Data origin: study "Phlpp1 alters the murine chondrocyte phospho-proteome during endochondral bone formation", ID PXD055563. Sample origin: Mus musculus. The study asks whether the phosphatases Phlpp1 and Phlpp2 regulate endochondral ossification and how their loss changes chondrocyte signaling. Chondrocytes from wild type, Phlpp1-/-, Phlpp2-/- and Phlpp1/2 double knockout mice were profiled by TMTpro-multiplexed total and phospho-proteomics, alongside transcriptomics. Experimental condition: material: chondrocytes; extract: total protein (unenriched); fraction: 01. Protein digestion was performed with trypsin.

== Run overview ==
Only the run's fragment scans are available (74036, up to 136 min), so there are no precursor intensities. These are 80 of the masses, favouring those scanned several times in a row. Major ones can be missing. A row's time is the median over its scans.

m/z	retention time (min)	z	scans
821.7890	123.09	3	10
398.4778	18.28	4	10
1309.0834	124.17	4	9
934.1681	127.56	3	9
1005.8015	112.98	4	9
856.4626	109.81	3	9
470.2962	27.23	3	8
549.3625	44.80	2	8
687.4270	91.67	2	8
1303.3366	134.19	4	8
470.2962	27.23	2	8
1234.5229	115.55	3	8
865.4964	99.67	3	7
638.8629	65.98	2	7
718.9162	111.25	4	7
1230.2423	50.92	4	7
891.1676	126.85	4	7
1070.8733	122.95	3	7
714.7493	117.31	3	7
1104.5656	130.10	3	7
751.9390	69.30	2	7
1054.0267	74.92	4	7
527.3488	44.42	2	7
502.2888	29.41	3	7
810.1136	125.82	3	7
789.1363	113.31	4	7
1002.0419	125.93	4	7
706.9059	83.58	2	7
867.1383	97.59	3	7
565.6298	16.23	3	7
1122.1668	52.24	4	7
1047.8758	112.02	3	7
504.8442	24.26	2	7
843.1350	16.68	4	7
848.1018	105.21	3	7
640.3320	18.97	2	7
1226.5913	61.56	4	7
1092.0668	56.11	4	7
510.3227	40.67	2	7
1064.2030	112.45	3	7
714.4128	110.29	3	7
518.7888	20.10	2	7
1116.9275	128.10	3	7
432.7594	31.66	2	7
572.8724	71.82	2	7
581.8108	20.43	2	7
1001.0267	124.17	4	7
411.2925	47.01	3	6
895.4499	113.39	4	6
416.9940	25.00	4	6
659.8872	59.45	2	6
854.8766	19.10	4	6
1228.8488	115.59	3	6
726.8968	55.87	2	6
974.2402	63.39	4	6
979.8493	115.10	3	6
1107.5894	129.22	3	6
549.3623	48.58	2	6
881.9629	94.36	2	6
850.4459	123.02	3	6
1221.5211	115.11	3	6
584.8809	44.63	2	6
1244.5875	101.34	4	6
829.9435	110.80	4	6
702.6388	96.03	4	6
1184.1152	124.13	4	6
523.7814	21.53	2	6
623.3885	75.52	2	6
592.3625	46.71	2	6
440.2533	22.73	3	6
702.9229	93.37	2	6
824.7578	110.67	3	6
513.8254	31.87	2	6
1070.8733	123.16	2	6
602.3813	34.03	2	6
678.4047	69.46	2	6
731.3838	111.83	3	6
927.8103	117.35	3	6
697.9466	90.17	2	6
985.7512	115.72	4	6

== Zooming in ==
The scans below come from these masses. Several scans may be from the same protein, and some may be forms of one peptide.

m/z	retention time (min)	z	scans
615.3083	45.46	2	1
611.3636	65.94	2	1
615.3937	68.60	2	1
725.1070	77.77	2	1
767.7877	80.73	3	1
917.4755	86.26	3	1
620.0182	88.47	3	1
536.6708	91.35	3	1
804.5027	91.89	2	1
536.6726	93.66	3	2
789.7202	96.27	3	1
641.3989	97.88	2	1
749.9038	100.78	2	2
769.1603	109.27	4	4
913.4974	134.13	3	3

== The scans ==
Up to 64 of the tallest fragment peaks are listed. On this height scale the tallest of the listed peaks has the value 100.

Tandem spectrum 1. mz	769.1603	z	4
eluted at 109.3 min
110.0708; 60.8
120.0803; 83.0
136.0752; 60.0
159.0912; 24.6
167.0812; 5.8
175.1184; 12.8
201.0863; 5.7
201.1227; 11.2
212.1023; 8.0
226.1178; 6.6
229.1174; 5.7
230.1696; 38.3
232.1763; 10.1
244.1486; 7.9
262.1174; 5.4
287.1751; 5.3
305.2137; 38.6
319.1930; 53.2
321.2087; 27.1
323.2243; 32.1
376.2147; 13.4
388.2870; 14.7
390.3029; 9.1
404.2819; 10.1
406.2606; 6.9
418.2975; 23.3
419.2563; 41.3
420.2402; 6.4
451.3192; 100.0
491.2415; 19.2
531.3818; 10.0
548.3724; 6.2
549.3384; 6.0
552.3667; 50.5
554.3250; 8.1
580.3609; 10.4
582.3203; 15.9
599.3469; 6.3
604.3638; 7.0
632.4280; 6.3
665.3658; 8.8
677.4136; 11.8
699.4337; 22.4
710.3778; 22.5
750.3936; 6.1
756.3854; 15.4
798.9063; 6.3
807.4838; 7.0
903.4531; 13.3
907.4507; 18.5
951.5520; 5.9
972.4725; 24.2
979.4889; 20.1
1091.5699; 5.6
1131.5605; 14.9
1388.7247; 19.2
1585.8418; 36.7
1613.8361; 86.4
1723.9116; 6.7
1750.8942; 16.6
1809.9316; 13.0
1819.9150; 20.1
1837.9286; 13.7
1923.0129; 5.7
Hits:
1. [TMTpro]-NYQFDFLRPQHSLFNYFTK[TMTpro] (99%)
Source protein: Splicing factor 3A subunit 1 (Sf3a1, Q8K4Z5)
Assigned peaks: y(1) at 451.3192, y(2) at 552.3667, y(3) at 699.4337, b(1) at 419.2563, b(2) at 582.3203, b(3) at 710.3778, b(5) at 972.4725, b(8) at 1388.7247, b(10) at 1613.8361, b(11) at 1750.8942, b(12) at 1837.9286, b(10)-NH3²⁺ at 798.9063, b(12)-H2O at 1819.9150, a(2) at 554.3250, a(10) at 1585.8418, a(12) at 1809.9316, int. SL at 201.1227, int. PQ at 226.1178, int. FN at 262.1174, Imm-H at 110.0708, Imm-F at 120.0803, Imm-Y at 136.0752, tag ion at 305.2137

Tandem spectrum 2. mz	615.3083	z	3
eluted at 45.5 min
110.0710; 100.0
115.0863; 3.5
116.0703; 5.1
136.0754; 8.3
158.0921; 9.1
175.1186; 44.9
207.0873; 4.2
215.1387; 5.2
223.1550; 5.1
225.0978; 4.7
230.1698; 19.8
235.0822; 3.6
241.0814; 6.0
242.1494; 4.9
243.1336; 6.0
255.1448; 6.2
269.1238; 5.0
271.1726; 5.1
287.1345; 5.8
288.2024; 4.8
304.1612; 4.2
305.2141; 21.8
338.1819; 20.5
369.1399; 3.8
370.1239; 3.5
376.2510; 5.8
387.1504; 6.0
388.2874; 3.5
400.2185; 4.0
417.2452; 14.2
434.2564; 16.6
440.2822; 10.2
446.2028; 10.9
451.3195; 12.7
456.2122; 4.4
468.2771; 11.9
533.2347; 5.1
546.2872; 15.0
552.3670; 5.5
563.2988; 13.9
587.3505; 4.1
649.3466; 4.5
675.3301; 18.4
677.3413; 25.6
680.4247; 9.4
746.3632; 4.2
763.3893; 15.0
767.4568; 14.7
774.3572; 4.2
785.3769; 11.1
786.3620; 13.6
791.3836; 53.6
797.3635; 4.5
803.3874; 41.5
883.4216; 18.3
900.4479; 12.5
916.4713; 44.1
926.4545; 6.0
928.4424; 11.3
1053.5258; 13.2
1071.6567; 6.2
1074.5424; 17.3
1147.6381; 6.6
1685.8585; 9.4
Hits:
1. [TMTpro]-EENNHLQEELER (99%)
Source protein: Thyroid hormone receptor interactor 11 (Trip11, B2RY51)
Assigned peaks: y(1) at 175.1186, y(2) at 304.1612, y(3) at 417.2452, y(4) at 546.2872, y(5) at 675.3301, y(6) at 803.3874, y(7) at 916.4713, y(8) at 1053.5258, b(1) at 434.2564, b(2) at 563.2988, b(3) at 677.3413, b(4) at 791.3836, b(5) at 928.4424, y(1)-NH3 at 158.0921, y(2)-NH3 at 287.1345, y(3)-NH3 at 400.2185, y(6)-H2O at 785.3769, y(6)-NH3 at 786.3620, b(4)-NH3 at 774.3572, b(5)-NH3²⁺ at 456.2122, a(3) at 649.3466, a(4) at 763.3893, a(5) at 900.4479, int. EL-CO at 215.1387, int. LQ at 242.1494, int. EL at 243.1336, int. QEE-H2O at 369.1399, int. QEE at 387.1504, Imm-H at 110.0710, tag ion at 305.2141

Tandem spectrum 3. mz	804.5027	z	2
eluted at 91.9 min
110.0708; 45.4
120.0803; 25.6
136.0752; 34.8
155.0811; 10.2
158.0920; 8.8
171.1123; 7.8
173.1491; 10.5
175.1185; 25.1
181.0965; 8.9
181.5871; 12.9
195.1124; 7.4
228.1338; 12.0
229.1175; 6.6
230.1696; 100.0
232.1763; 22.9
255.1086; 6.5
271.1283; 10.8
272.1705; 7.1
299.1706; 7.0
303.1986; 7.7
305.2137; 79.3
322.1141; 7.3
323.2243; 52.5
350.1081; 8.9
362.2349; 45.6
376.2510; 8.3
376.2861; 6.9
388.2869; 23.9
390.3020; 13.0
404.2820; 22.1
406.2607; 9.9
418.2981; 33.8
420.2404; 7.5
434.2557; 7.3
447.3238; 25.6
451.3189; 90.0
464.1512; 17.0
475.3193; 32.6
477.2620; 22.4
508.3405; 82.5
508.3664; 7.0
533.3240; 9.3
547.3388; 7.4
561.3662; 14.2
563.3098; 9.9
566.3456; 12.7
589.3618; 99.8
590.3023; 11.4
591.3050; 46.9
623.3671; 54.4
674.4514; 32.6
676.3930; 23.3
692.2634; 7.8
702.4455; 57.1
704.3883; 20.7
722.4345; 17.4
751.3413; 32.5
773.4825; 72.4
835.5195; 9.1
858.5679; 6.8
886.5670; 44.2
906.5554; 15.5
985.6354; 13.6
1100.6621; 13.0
Hits:
1. [TMTpro]-GINIALVN[Deamidated]GK[TMTpro] (99%)
Source protein: Protein FAM3C (Fam3c, Q91VU0)
Assigned peaks: y(1) at 451.3189, y(2) at 508.3405, y(3) at 623.3671, y(4) at 722.4345, y(5) at 835.5195, y(6) at 906.5554, b(1) at 362.2349, b(2) at 475.3193, b(3) at 589.3618, b(4) at 702.4455, b(5) at 773.4825, b(6) at 886.5670, b(7) at 985.6354, b(8) at 1100.6621, a(2) at 447.3238, a(3) at 561.3662, a(4) at 674.4514, a(6) at 858.5679, int. IN at 228.1338, int. NIA at 299.1706, tag ion at 305.2137

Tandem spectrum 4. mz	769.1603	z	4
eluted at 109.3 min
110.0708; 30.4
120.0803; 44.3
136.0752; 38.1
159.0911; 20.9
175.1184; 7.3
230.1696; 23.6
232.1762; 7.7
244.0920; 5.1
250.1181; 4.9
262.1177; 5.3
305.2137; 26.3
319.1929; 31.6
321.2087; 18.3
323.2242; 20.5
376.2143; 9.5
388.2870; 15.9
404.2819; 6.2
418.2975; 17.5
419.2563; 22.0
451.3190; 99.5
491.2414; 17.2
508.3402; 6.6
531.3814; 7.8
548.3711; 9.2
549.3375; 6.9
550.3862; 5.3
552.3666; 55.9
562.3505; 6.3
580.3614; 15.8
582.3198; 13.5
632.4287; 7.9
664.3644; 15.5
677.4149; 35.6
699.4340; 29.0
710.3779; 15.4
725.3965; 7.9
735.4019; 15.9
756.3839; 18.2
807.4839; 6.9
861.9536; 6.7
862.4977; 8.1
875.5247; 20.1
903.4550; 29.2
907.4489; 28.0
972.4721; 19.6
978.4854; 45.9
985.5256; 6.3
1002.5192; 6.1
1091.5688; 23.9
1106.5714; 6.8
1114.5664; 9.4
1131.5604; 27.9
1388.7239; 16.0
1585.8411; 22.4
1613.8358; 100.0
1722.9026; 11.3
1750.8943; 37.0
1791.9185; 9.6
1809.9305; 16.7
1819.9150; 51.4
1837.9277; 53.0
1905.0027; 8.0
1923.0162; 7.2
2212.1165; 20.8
The same precursor as scan 1 and at about the same time. Shared peaks include scan 1's b(5), b(8), b(10), b(11), b(12), y(1), y(2) and y(3).
Hits:
1. [TMTpro]-NYQFDFLRPQHSLFNYFTK[TMTpro] (99%)
Source protein: Splicing factor 3A subunit 1 (Sf3a1, Q8K4Z5)
Assigned peaks: y(1) at 451.3190, y(2) at 552.3666, y(3) at 699.4340, y(4) at 862.4977, b(1) at 419.2563, b(2) at 582.3198, b(3) at 710.3779, b(5) at 972.4721, b(8) at 1388.7239, b(10) at 1613.8358, b(11) at 1750.8943, b(12) at 1837.9277, b(15) at 2212.1165, b(15)²⁺ at 1106.5714, b(12)-H2O at 1819.9150, a(10) at 1585.8411, a(11) at 1722.9026, a(12) at 1809.9305, int. FN at 262.1177, Imm-H at 110.0708, Imm-F at 120.0803, Imm-Y at 136.0752, tag ion at 305.2137

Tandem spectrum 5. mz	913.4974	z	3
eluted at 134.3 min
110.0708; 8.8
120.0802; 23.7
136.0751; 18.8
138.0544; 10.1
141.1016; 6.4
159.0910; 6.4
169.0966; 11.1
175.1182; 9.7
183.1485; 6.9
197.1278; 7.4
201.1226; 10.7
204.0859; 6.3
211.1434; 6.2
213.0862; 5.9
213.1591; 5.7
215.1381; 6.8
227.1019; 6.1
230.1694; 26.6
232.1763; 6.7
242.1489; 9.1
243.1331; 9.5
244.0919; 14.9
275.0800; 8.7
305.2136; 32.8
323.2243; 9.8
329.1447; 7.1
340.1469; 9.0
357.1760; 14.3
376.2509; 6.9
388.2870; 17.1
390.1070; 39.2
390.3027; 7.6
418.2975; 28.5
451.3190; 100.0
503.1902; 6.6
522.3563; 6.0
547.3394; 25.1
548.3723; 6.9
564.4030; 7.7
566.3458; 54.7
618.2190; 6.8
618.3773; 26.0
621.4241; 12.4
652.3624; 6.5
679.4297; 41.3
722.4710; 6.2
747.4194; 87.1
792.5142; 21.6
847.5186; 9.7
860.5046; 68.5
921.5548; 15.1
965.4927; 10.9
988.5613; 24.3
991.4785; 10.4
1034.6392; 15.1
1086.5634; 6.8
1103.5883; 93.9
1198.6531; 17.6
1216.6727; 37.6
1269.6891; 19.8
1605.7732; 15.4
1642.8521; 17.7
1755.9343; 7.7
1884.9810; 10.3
Hits:
1. [TMTpro]-IEAELQDIC[Carbamidomethyl]NDVLELLDK[TMTpro] (99%)
Source protein: 14-3-3 protein beta/alpha (Ywhab, Q9CQV8)
Assigned peaks: y(1) at 451.3190, y(2) at 566.3458, y(3) at 679.4297, y(4) at 792.5142, y(5) at 921.5548, y(6) at 1034.6392, b(1) at 418.2975, b(2) at 547.3394, b(3) at 618.3773, b(4) at 747.4194, b(5) at 860.5046, b(6) at 988.5613, b(7) at 1103.5883, b(8) at 1216.6727, b(11) at 1605.7732, b(7)-NH3 at 1086.5634, b(8)-H2O at 1198.6531, a(1) at 390.3027, int. VL at 213.1591, int. EL-CO at 215.1381, int. LQ at 242.1489, int. EL at 243.1331, int. QD at 244.0919, int. C[Carbamidomethyl]N at 275.0800, int. NDV at 329.1447, int. LQD at 357.1760, int. C[Carbamidomethyl]ND at 390.1070, int. DIC[Carbamidomethyl]N at 503.1902, tag ion at 305.2136

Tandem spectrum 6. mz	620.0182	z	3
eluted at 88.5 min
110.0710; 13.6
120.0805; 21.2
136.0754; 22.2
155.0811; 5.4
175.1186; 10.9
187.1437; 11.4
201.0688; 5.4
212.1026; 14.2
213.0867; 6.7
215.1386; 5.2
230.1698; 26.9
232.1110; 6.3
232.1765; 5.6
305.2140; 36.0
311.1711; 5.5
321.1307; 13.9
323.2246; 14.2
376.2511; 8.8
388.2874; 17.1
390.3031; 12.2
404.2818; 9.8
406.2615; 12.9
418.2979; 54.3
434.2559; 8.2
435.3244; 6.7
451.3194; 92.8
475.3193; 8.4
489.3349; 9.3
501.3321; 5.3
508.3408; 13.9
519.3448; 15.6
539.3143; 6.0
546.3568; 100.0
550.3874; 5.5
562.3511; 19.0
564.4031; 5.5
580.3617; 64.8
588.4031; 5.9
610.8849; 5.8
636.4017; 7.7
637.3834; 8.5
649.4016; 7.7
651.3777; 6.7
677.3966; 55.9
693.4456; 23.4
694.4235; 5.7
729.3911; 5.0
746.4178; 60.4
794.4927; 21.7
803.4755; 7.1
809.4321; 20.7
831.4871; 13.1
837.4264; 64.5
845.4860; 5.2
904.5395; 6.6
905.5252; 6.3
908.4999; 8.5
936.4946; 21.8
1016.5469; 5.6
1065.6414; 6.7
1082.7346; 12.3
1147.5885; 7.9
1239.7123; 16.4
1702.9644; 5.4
Hits:
1. [TMTpro]-LQMC[Carbamidomethyl]VQTLEK[TMTpro] (99%)
Source protein: Thyroid hormone receptor interactor 11 (Trip11, B2RY51)
Assigned peaks: y(1) at 451.3194, y(2) at 580.3617, y(3) at 693.4456, y(4) at 794.4927, b(1) at 418.2979, b(2) at 546.3568, b(3) at 677.3966, b(4) at 837.4264, b(5) at 936.4946, y(2)-H2O at 562.3511, y(5)-H2O at 904.5395, y(5)-NH3 at 905.5252, b(7)-H2O at 1147.5885, a(1) at 390.3031, a(3) at 649.4016, a(4) at 809.4321, a(5) at 908.4999, int. TL-CO at 187.1437, int. TL at 215.1386, tag ion at 305.2140

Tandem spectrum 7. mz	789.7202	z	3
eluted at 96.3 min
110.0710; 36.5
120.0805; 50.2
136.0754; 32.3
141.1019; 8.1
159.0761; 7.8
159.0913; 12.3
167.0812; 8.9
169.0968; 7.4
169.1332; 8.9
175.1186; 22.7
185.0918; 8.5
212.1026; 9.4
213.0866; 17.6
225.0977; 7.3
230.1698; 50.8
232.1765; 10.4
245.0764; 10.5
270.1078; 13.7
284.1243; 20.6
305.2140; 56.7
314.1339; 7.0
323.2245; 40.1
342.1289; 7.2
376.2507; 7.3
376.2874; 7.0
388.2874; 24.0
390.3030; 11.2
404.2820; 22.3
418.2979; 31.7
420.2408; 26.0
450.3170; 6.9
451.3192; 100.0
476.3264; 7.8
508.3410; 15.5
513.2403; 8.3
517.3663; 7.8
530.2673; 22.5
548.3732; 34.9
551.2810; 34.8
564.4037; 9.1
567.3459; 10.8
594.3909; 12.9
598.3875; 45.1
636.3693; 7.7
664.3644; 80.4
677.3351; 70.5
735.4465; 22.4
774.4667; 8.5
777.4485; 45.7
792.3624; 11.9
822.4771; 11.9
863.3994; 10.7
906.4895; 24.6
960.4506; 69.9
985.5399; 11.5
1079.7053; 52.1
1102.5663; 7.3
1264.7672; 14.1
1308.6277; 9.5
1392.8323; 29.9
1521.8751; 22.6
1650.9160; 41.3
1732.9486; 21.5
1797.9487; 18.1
Hits:
1. [TMTpro]-DMLLEGTEDVPADFPNSGR (99%)
Source protein: Thyroid hormone receptor interactor 11 (Trip11, B2RY51)
Assigned peaks: y(1) at 175.1186, y(5) at 530.2673, y(6) at 677.3351, y(7) at 792.3624, y(8) at 863.3994, y(9) at 960.4506, b(1) at 420.2408, b(2) at 551.2810, b(3) at 664.3644, b(4) at 777.4485, b(5) at 906.4895, b(9) at 1308.6277, y(5)-NH3 at 513.2403, a(3) at 636.3693, int. PAD at 284.1243, Imm-F at 120.0805, tag ion at 305.2140

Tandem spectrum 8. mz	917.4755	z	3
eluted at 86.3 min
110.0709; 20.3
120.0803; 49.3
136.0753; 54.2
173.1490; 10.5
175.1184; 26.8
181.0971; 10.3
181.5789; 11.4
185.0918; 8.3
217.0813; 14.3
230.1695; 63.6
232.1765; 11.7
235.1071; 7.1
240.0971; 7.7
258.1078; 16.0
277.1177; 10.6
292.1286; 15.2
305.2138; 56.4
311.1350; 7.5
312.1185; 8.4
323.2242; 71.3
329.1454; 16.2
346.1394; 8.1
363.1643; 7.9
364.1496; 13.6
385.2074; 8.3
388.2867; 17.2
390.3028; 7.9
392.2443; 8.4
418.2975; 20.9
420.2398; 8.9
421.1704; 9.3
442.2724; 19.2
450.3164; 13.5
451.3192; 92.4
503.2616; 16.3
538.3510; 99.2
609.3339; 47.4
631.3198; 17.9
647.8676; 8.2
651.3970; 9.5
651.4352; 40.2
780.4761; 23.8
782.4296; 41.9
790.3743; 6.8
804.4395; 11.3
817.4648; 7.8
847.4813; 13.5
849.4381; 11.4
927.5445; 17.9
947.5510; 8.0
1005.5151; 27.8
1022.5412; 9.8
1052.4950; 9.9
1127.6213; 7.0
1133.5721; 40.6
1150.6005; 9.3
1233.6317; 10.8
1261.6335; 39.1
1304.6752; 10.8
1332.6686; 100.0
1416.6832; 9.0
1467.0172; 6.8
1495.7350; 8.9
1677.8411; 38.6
Hits: no confident match

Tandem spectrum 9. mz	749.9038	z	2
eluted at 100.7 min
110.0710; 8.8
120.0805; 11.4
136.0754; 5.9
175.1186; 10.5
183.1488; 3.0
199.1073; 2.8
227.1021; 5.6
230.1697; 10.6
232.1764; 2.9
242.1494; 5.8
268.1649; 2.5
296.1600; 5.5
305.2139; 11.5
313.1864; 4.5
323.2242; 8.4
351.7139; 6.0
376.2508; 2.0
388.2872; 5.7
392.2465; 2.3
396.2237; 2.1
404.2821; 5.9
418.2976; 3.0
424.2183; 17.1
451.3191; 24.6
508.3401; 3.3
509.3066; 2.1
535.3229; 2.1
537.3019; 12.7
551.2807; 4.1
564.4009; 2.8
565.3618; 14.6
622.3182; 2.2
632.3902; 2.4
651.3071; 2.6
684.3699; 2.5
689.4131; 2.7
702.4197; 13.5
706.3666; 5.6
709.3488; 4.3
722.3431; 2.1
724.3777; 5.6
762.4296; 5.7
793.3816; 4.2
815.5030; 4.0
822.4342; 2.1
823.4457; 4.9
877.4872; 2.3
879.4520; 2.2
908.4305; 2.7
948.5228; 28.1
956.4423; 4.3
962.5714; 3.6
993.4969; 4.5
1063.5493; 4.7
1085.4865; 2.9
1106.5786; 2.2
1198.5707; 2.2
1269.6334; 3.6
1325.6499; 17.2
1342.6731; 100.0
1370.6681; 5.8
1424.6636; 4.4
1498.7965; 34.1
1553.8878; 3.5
Hits:
1. [TMTpro]-MDASLGNLFAR (99%)
Source protein: Protein FAM3C (Fam3c, Q91VU0)
Assigned peaks: y(1) at 175.1186, y(8) at 877.4872, y(9) at 948.5228, y(10) at 1063.5493, b(2) at 551.2807, b(3) at 622.3182, b(4) at 709.3488, b(5) at 822.4342, b(6) at 879.4520, b(7) at 993.4969, b(8) at 1106.5786, prec at 1498.7965, Imm-F at 120.0805, tag ion at 305.2139

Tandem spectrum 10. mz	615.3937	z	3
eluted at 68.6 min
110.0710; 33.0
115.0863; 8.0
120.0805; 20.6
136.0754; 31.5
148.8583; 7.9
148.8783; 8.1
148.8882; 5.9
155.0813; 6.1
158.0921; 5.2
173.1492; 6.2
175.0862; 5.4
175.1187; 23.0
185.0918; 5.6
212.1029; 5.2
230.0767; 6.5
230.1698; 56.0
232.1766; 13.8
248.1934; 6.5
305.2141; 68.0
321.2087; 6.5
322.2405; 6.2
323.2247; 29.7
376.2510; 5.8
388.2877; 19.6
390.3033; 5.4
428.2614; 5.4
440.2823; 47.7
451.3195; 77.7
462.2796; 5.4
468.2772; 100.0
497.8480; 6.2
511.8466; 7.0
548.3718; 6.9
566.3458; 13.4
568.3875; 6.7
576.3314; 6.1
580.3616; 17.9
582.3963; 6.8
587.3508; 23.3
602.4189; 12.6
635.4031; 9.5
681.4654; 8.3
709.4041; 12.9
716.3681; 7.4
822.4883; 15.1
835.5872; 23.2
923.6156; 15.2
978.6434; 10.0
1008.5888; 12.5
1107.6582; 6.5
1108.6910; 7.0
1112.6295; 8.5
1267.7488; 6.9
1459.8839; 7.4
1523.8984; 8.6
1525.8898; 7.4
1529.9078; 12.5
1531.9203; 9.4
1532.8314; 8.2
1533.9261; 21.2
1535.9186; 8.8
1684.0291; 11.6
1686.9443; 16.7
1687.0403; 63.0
Hits:
1. [TMTpro]-K[TMTpro]VSVLEEK[TMTpro] (99%)
Source protein: Thyroid hormone receptor interactor 11 (Trip11, B2RY51)
Assigned peaks: y(1) at 451.3195, y(2) at 580.3616, y(3) at 709.4041, y(4) at 822.4883, y(6) at 1008.5888, y(7) at 1107.6582, b(3) at 923.6156, b(4)²⁺ at 511.8466, b(5)²⁺ at 568.3875, tag ion at 305.2141

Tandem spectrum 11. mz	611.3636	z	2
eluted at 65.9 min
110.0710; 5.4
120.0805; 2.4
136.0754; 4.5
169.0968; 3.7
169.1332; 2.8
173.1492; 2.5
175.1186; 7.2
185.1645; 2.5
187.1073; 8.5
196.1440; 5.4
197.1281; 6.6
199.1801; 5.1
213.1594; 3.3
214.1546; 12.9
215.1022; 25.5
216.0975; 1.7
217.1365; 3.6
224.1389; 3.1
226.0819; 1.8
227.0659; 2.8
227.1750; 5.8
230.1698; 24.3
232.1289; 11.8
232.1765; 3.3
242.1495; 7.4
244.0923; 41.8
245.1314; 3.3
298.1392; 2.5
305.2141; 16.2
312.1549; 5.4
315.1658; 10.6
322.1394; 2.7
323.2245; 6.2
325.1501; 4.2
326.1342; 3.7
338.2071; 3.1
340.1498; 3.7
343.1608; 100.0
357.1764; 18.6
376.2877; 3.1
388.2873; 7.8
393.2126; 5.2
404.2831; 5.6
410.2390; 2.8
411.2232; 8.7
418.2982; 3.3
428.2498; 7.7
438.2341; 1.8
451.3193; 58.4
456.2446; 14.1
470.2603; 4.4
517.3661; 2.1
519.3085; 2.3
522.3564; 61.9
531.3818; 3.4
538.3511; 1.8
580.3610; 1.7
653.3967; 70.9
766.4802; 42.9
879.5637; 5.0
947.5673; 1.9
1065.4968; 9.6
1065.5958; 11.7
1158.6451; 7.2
Hits: unknown

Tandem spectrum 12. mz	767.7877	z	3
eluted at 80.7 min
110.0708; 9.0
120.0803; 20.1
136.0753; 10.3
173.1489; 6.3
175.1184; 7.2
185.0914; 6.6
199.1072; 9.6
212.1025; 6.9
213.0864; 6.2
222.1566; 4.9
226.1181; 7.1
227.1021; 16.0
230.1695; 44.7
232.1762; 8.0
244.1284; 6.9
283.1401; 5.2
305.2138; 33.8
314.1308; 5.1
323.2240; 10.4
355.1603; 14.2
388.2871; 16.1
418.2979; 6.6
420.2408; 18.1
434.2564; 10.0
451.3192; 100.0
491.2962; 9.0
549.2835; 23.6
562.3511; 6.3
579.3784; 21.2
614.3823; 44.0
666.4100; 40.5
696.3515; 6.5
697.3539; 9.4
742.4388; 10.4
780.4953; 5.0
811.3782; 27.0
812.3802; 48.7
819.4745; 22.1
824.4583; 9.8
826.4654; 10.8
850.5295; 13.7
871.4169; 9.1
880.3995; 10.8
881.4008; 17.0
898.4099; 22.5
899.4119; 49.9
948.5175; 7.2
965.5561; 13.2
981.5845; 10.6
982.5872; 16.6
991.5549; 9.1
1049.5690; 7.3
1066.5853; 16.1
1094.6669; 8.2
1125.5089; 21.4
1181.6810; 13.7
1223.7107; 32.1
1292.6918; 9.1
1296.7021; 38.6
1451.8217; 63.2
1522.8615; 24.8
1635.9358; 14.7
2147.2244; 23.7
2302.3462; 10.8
Hits:
1. [TMTpro]-EK[TMTpro]DIEIDALSQK[TMTpro] (98%)
Source protein: Thyroid hormone receptor interactor 11 (Trip11, B2RY51)
Assigned peaks: y(1) at 451.3192, y(2) at 579.3784, y(3) at 666.4100, y(5) at 850.5295, y(6) at 965.5561, b(1) at 434.2564, b(3) at 981.5845, b(3)²⁺ at 491.2962, b(4) at 1094.6669, b(5) at 1223.7107, b(7) at 1451.8217, b(8) at 1522.8615, b(9) at 1635.9358, y(2)-NH3 at 562.3511, tag ion at 305.2138

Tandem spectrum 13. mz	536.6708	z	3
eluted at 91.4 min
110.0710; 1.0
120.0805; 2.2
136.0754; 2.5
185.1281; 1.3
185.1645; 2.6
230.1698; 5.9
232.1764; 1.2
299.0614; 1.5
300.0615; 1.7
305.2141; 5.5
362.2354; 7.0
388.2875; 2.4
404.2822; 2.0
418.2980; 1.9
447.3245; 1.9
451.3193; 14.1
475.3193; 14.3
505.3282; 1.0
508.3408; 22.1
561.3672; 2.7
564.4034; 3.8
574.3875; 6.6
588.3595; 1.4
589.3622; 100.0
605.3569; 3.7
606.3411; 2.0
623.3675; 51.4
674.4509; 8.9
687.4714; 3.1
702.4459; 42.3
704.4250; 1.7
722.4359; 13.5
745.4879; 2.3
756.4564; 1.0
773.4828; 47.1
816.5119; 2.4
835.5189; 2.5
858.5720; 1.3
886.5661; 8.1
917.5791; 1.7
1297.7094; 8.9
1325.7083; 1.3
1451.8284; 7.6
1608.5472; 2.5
The same neutral mass as scan 3, at another charge. Shared peaks include scan 3's b(4), b(5), b(6), y(1), y(2), y(3), y(4) and y(5).
Hits:
1. [TMTpro]-GINIALVN[Deamidated]GK[TMTpro] (99%)
Source protein: Protein FAM3C (Fam3c, Q91VU0)
Assigned peaks: y(1) at 451.3193, y(2) at 508.3408, y(3) at 623.3675, y(4) at 722.4359, y(5) at 835.5189, b(1) at 362.2354, b(2) at 475.3193, b(3) at 589.3622, b(4) at 702.4459, b(5) at 773.4828, b(6) at 886.5661, y(3)-H2O at 605.3569, y(3)-NH3 at 606.3411, y(4)-H2O at 704.4250, b(5)-NH3 at 756.4564, a(2) at 447.3245, a(3) at 561.3672, a(4) at 674.4509, a(5) at 745.4879, a(6) at 858.5720, int. IA at 185.1281, tag ion at 305.2141

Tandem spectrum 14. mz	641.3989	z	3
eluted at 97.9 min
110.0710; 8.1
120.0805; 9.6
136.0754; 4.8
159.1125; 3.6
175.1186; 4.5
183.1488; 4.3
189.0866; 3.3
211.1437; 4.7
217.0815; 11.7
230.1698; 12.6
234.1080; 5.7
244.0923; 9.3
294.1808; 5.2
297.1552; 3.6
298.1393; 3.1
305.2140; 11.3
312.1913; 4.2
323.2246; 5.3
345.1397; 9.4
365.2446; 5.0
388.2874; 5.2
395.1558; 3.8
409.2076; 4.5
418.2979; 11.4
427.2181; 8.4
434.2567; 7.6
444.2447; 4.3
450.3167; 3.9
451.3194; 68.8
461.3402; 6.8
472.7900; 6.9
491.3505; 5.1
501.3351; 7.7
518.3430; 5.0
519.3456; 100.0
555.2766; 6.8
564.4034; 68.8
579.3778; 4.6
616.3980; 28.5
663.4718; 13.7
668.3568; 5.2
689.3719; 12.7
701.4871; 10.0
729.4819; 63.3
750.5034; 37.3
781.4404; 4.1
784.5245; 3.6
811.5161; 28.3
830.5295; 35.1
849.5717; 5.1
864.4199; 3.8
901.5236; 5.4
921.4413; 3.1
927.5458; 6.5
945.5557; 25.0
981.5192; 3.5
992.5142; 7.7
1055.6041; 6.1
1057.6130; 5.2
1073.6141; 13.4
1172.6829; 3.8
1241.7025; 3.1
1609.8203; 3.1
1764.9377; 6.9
Hits:
1. [TMTpro]-TLPLTDQVSVIK[TMTpro] (99%)
Source protein: Splicing factor 3A subunit 1 (Sf3a1, Q8K4Z5)
Assigned peaks: y(1) at 451.3194, y(2) at 564.4034, y(3) at 663.4718, y(4) at 750.5034, y(5) at 849.5717, b(2) at 519.3456, b(3) at 616.3980, b(4) at 729.4819, b(5) at 830.5295, b(6) at 945.5557, b(7) at 1073.6141, b(8) at 1172.6829, b(2)-H2O at 501.3351, b(6)-H2O at 927.5458, b(7)-H2O at 1055.6041, b(9)-H2O at 1241.7025, a(2) at 491.3505, a(4) at 701.4871, int. LP-CO at 183.1488, int. TD-CO at 189.0866, int. LP at 211.1437, int. TD at 217.0815, int. DQ at 244.0923, int. PLT-H2O at 294.1808, int. PLT at 312.1913, int. TDQ at 345.1397, int. PLTD at 427.2181, int. PLTDQ at 555.2766, tag ion at 305.2140

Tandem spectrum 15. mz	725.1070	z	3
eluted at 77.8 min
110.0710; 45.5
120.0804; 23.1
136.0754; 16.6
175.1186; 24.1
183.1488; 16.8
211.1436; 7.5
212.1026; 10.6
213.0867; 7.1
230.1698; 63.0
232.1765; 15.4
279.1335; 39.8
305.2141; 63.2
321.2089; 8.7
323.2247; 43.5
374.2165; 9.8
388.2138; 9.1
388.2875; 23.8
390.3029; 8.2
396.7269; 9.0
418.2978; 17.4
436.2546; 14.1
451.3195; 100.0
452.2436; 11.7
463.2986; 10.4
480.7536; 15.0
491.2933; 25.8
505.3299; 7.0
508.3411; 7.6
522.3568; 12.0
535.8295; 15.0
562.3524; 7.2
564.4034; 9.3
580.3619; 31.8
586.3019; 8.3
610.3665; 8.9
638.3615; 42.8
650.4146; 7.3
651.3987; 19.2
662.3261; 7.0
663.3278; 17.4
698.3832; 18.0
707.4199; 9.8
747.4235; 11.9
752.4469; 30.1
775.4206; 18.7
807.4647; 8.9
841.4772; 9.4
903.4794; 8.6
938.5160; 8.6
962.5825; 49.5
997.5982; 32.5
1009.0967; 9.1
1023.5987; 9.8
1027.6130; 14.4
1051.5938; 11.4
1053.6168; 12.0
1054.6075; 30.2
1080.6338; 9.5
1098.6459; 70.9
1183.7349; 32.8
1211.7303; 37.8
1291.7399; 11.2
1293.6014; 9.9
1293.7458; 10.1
Hits:
1. [TMTpro]-MK[TMTpro]ETIPLTAEK[TMTpro] (99%)
Source protein: G1/S-specific cyclin-D1 (Ccnd1, P25322)
Assigned peaks: y(1) at 451.3195, y(2) at 580.3619, y(3) at 651.3987, y(4) at 752.4469, y(6) at 962.5825, b(1) at 436.2546, b(3) at 997.5982, b(4) at 1098.6459, b(5) at 1211.7303, y(2)-H2O at 562.3524, b(4)-H2O at 1080.6338, a(5) at 1183.7349, tag ion at 305.2141

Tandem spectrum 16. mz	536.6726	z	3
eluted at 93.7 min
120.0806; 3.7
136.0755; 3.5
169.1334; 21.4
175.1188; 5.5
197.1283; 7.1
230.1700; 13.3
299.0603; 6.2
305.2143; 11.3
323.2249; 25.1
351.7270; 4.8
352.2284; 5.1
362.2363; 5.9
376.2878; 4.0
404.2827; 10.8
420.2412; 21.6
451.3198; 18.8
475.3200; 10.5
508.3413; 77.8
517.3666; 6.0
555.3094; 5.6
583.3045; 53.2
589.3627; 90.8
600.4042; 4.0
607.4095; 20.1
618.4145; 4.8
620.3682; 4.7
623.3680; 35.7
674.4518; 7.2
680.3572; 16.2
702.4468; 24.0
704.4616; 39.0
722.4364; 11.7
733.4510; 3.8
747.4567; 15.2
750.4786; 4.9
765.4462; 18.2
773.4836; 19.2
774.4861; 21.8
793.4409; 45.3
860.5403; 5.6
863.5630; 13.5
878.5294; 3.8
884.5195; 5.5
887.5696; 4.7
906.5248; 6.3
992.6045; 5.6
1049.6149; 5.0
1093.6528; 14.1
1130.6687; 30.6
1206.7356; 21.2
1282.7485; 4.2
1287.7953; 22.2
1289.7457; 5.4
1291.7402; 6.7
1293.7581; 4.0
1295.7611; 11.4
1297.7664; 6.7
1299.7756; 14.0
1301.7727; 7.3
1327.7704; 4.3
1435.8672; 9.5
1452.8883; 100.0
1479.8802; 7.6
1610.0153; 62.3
The same neutral mass as scan 3, in a different charge state, but 2 min later. Shared peaks include that scan's b(2), b(3), b(4), b(5), y(1), y(2), y(3) and y(4).
Hits:
1. [TMTpro]-GINIALVN[Deamidated]GK[TMTpro] (99%)
Source protein: Protein FAM3C (Fam3c, Q91VU0)
Assigned peaks: y(1) at 451.3198, y(2) at 508.3413, y(3) at 623.3680, y(4) at 722.4364, b(1) at 362.2363, b(2) at 475.3200, b(3) at 589.3627, b(4) at 702.4468, b(5) at 773.4836, a(4) at 674.4518, tag ion at 305.2143

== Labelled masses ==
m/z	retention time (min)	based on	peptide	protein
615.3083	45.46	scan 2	[TMTpro]-EENNHLQEELER	Trip11
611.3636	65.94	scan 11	unknown	-
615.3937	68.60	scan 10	[TMTpro]-K[TMTpro]VSVLEEK[TMTpro]	Trip11
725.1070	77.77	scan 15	[TMTpro]-MK[TMTpro]ETIPLTAEK[TMTpro]	Ccnd1
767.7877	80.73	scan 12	[TMTpro]-EK[TMTpro]DIEIDALSQK[TMTpro]	Trip11
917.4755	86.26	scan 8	unknown	-
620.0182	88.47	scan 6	[TMTpro]-LQMC[Carbamidomethyl]VQTLEK[TMTpro]	Trip11
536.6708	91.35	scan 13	[TMTpro]-GINIALVN[Deamidated]GK[TMTpro]	Fam3c
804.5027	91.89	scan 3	[TMTpro]-GINIALVN[Deamidated]GK[TMTpro]	Fam3c
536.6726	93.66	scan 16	[TMTpro]-GINIALVN[Deamidated]GK[TMTpro]	Fam3c
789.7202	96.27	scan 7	[TMTpro]-DMLLEGTEDVPADFPNSGR	Trip11
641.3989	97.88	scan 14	[TMTpro]-TLPLTDQVSVIK[TMTpro]	Sf3a1
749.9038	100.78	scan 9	[TMTpro]-MDASLGNLFAR	Fam3c
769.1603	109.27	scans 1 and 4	[TMTpro]-NYQFDFLRPQHSLFNYFTK[TMTpro]	Sf3a1
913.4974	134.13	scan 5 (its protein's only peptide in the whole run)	[TMTpro]-IEAELQDIC[Carbamidomethyl]NDVLELLDK[TMTpro]	Ywhab (rests on one peptide)

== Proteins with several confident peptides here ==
- Scans 1, 4 and 14: 2 peptides of Splicing factor 3A subunit 1 (Sf3a1, Q8K4Z5). These scans cover residues 192-210 and 728-739 of its 791 residues.
- Scans 2, 6, 7, 10 and 12: 5 peptides of Thyroid hormone receptor interactor 11 (Trip11, B2RY51). These scans cover residues 36-54, 420-429, 857-868, 1165-1176 and 1609-1616 of its 1976 residues.
- Scans 3, 9, 13 and 16: 2 peptides of Protein FAM3C (Fam3c, Q91VU0). These scans cover residues 31-41 and 103-112 of its 227 residues.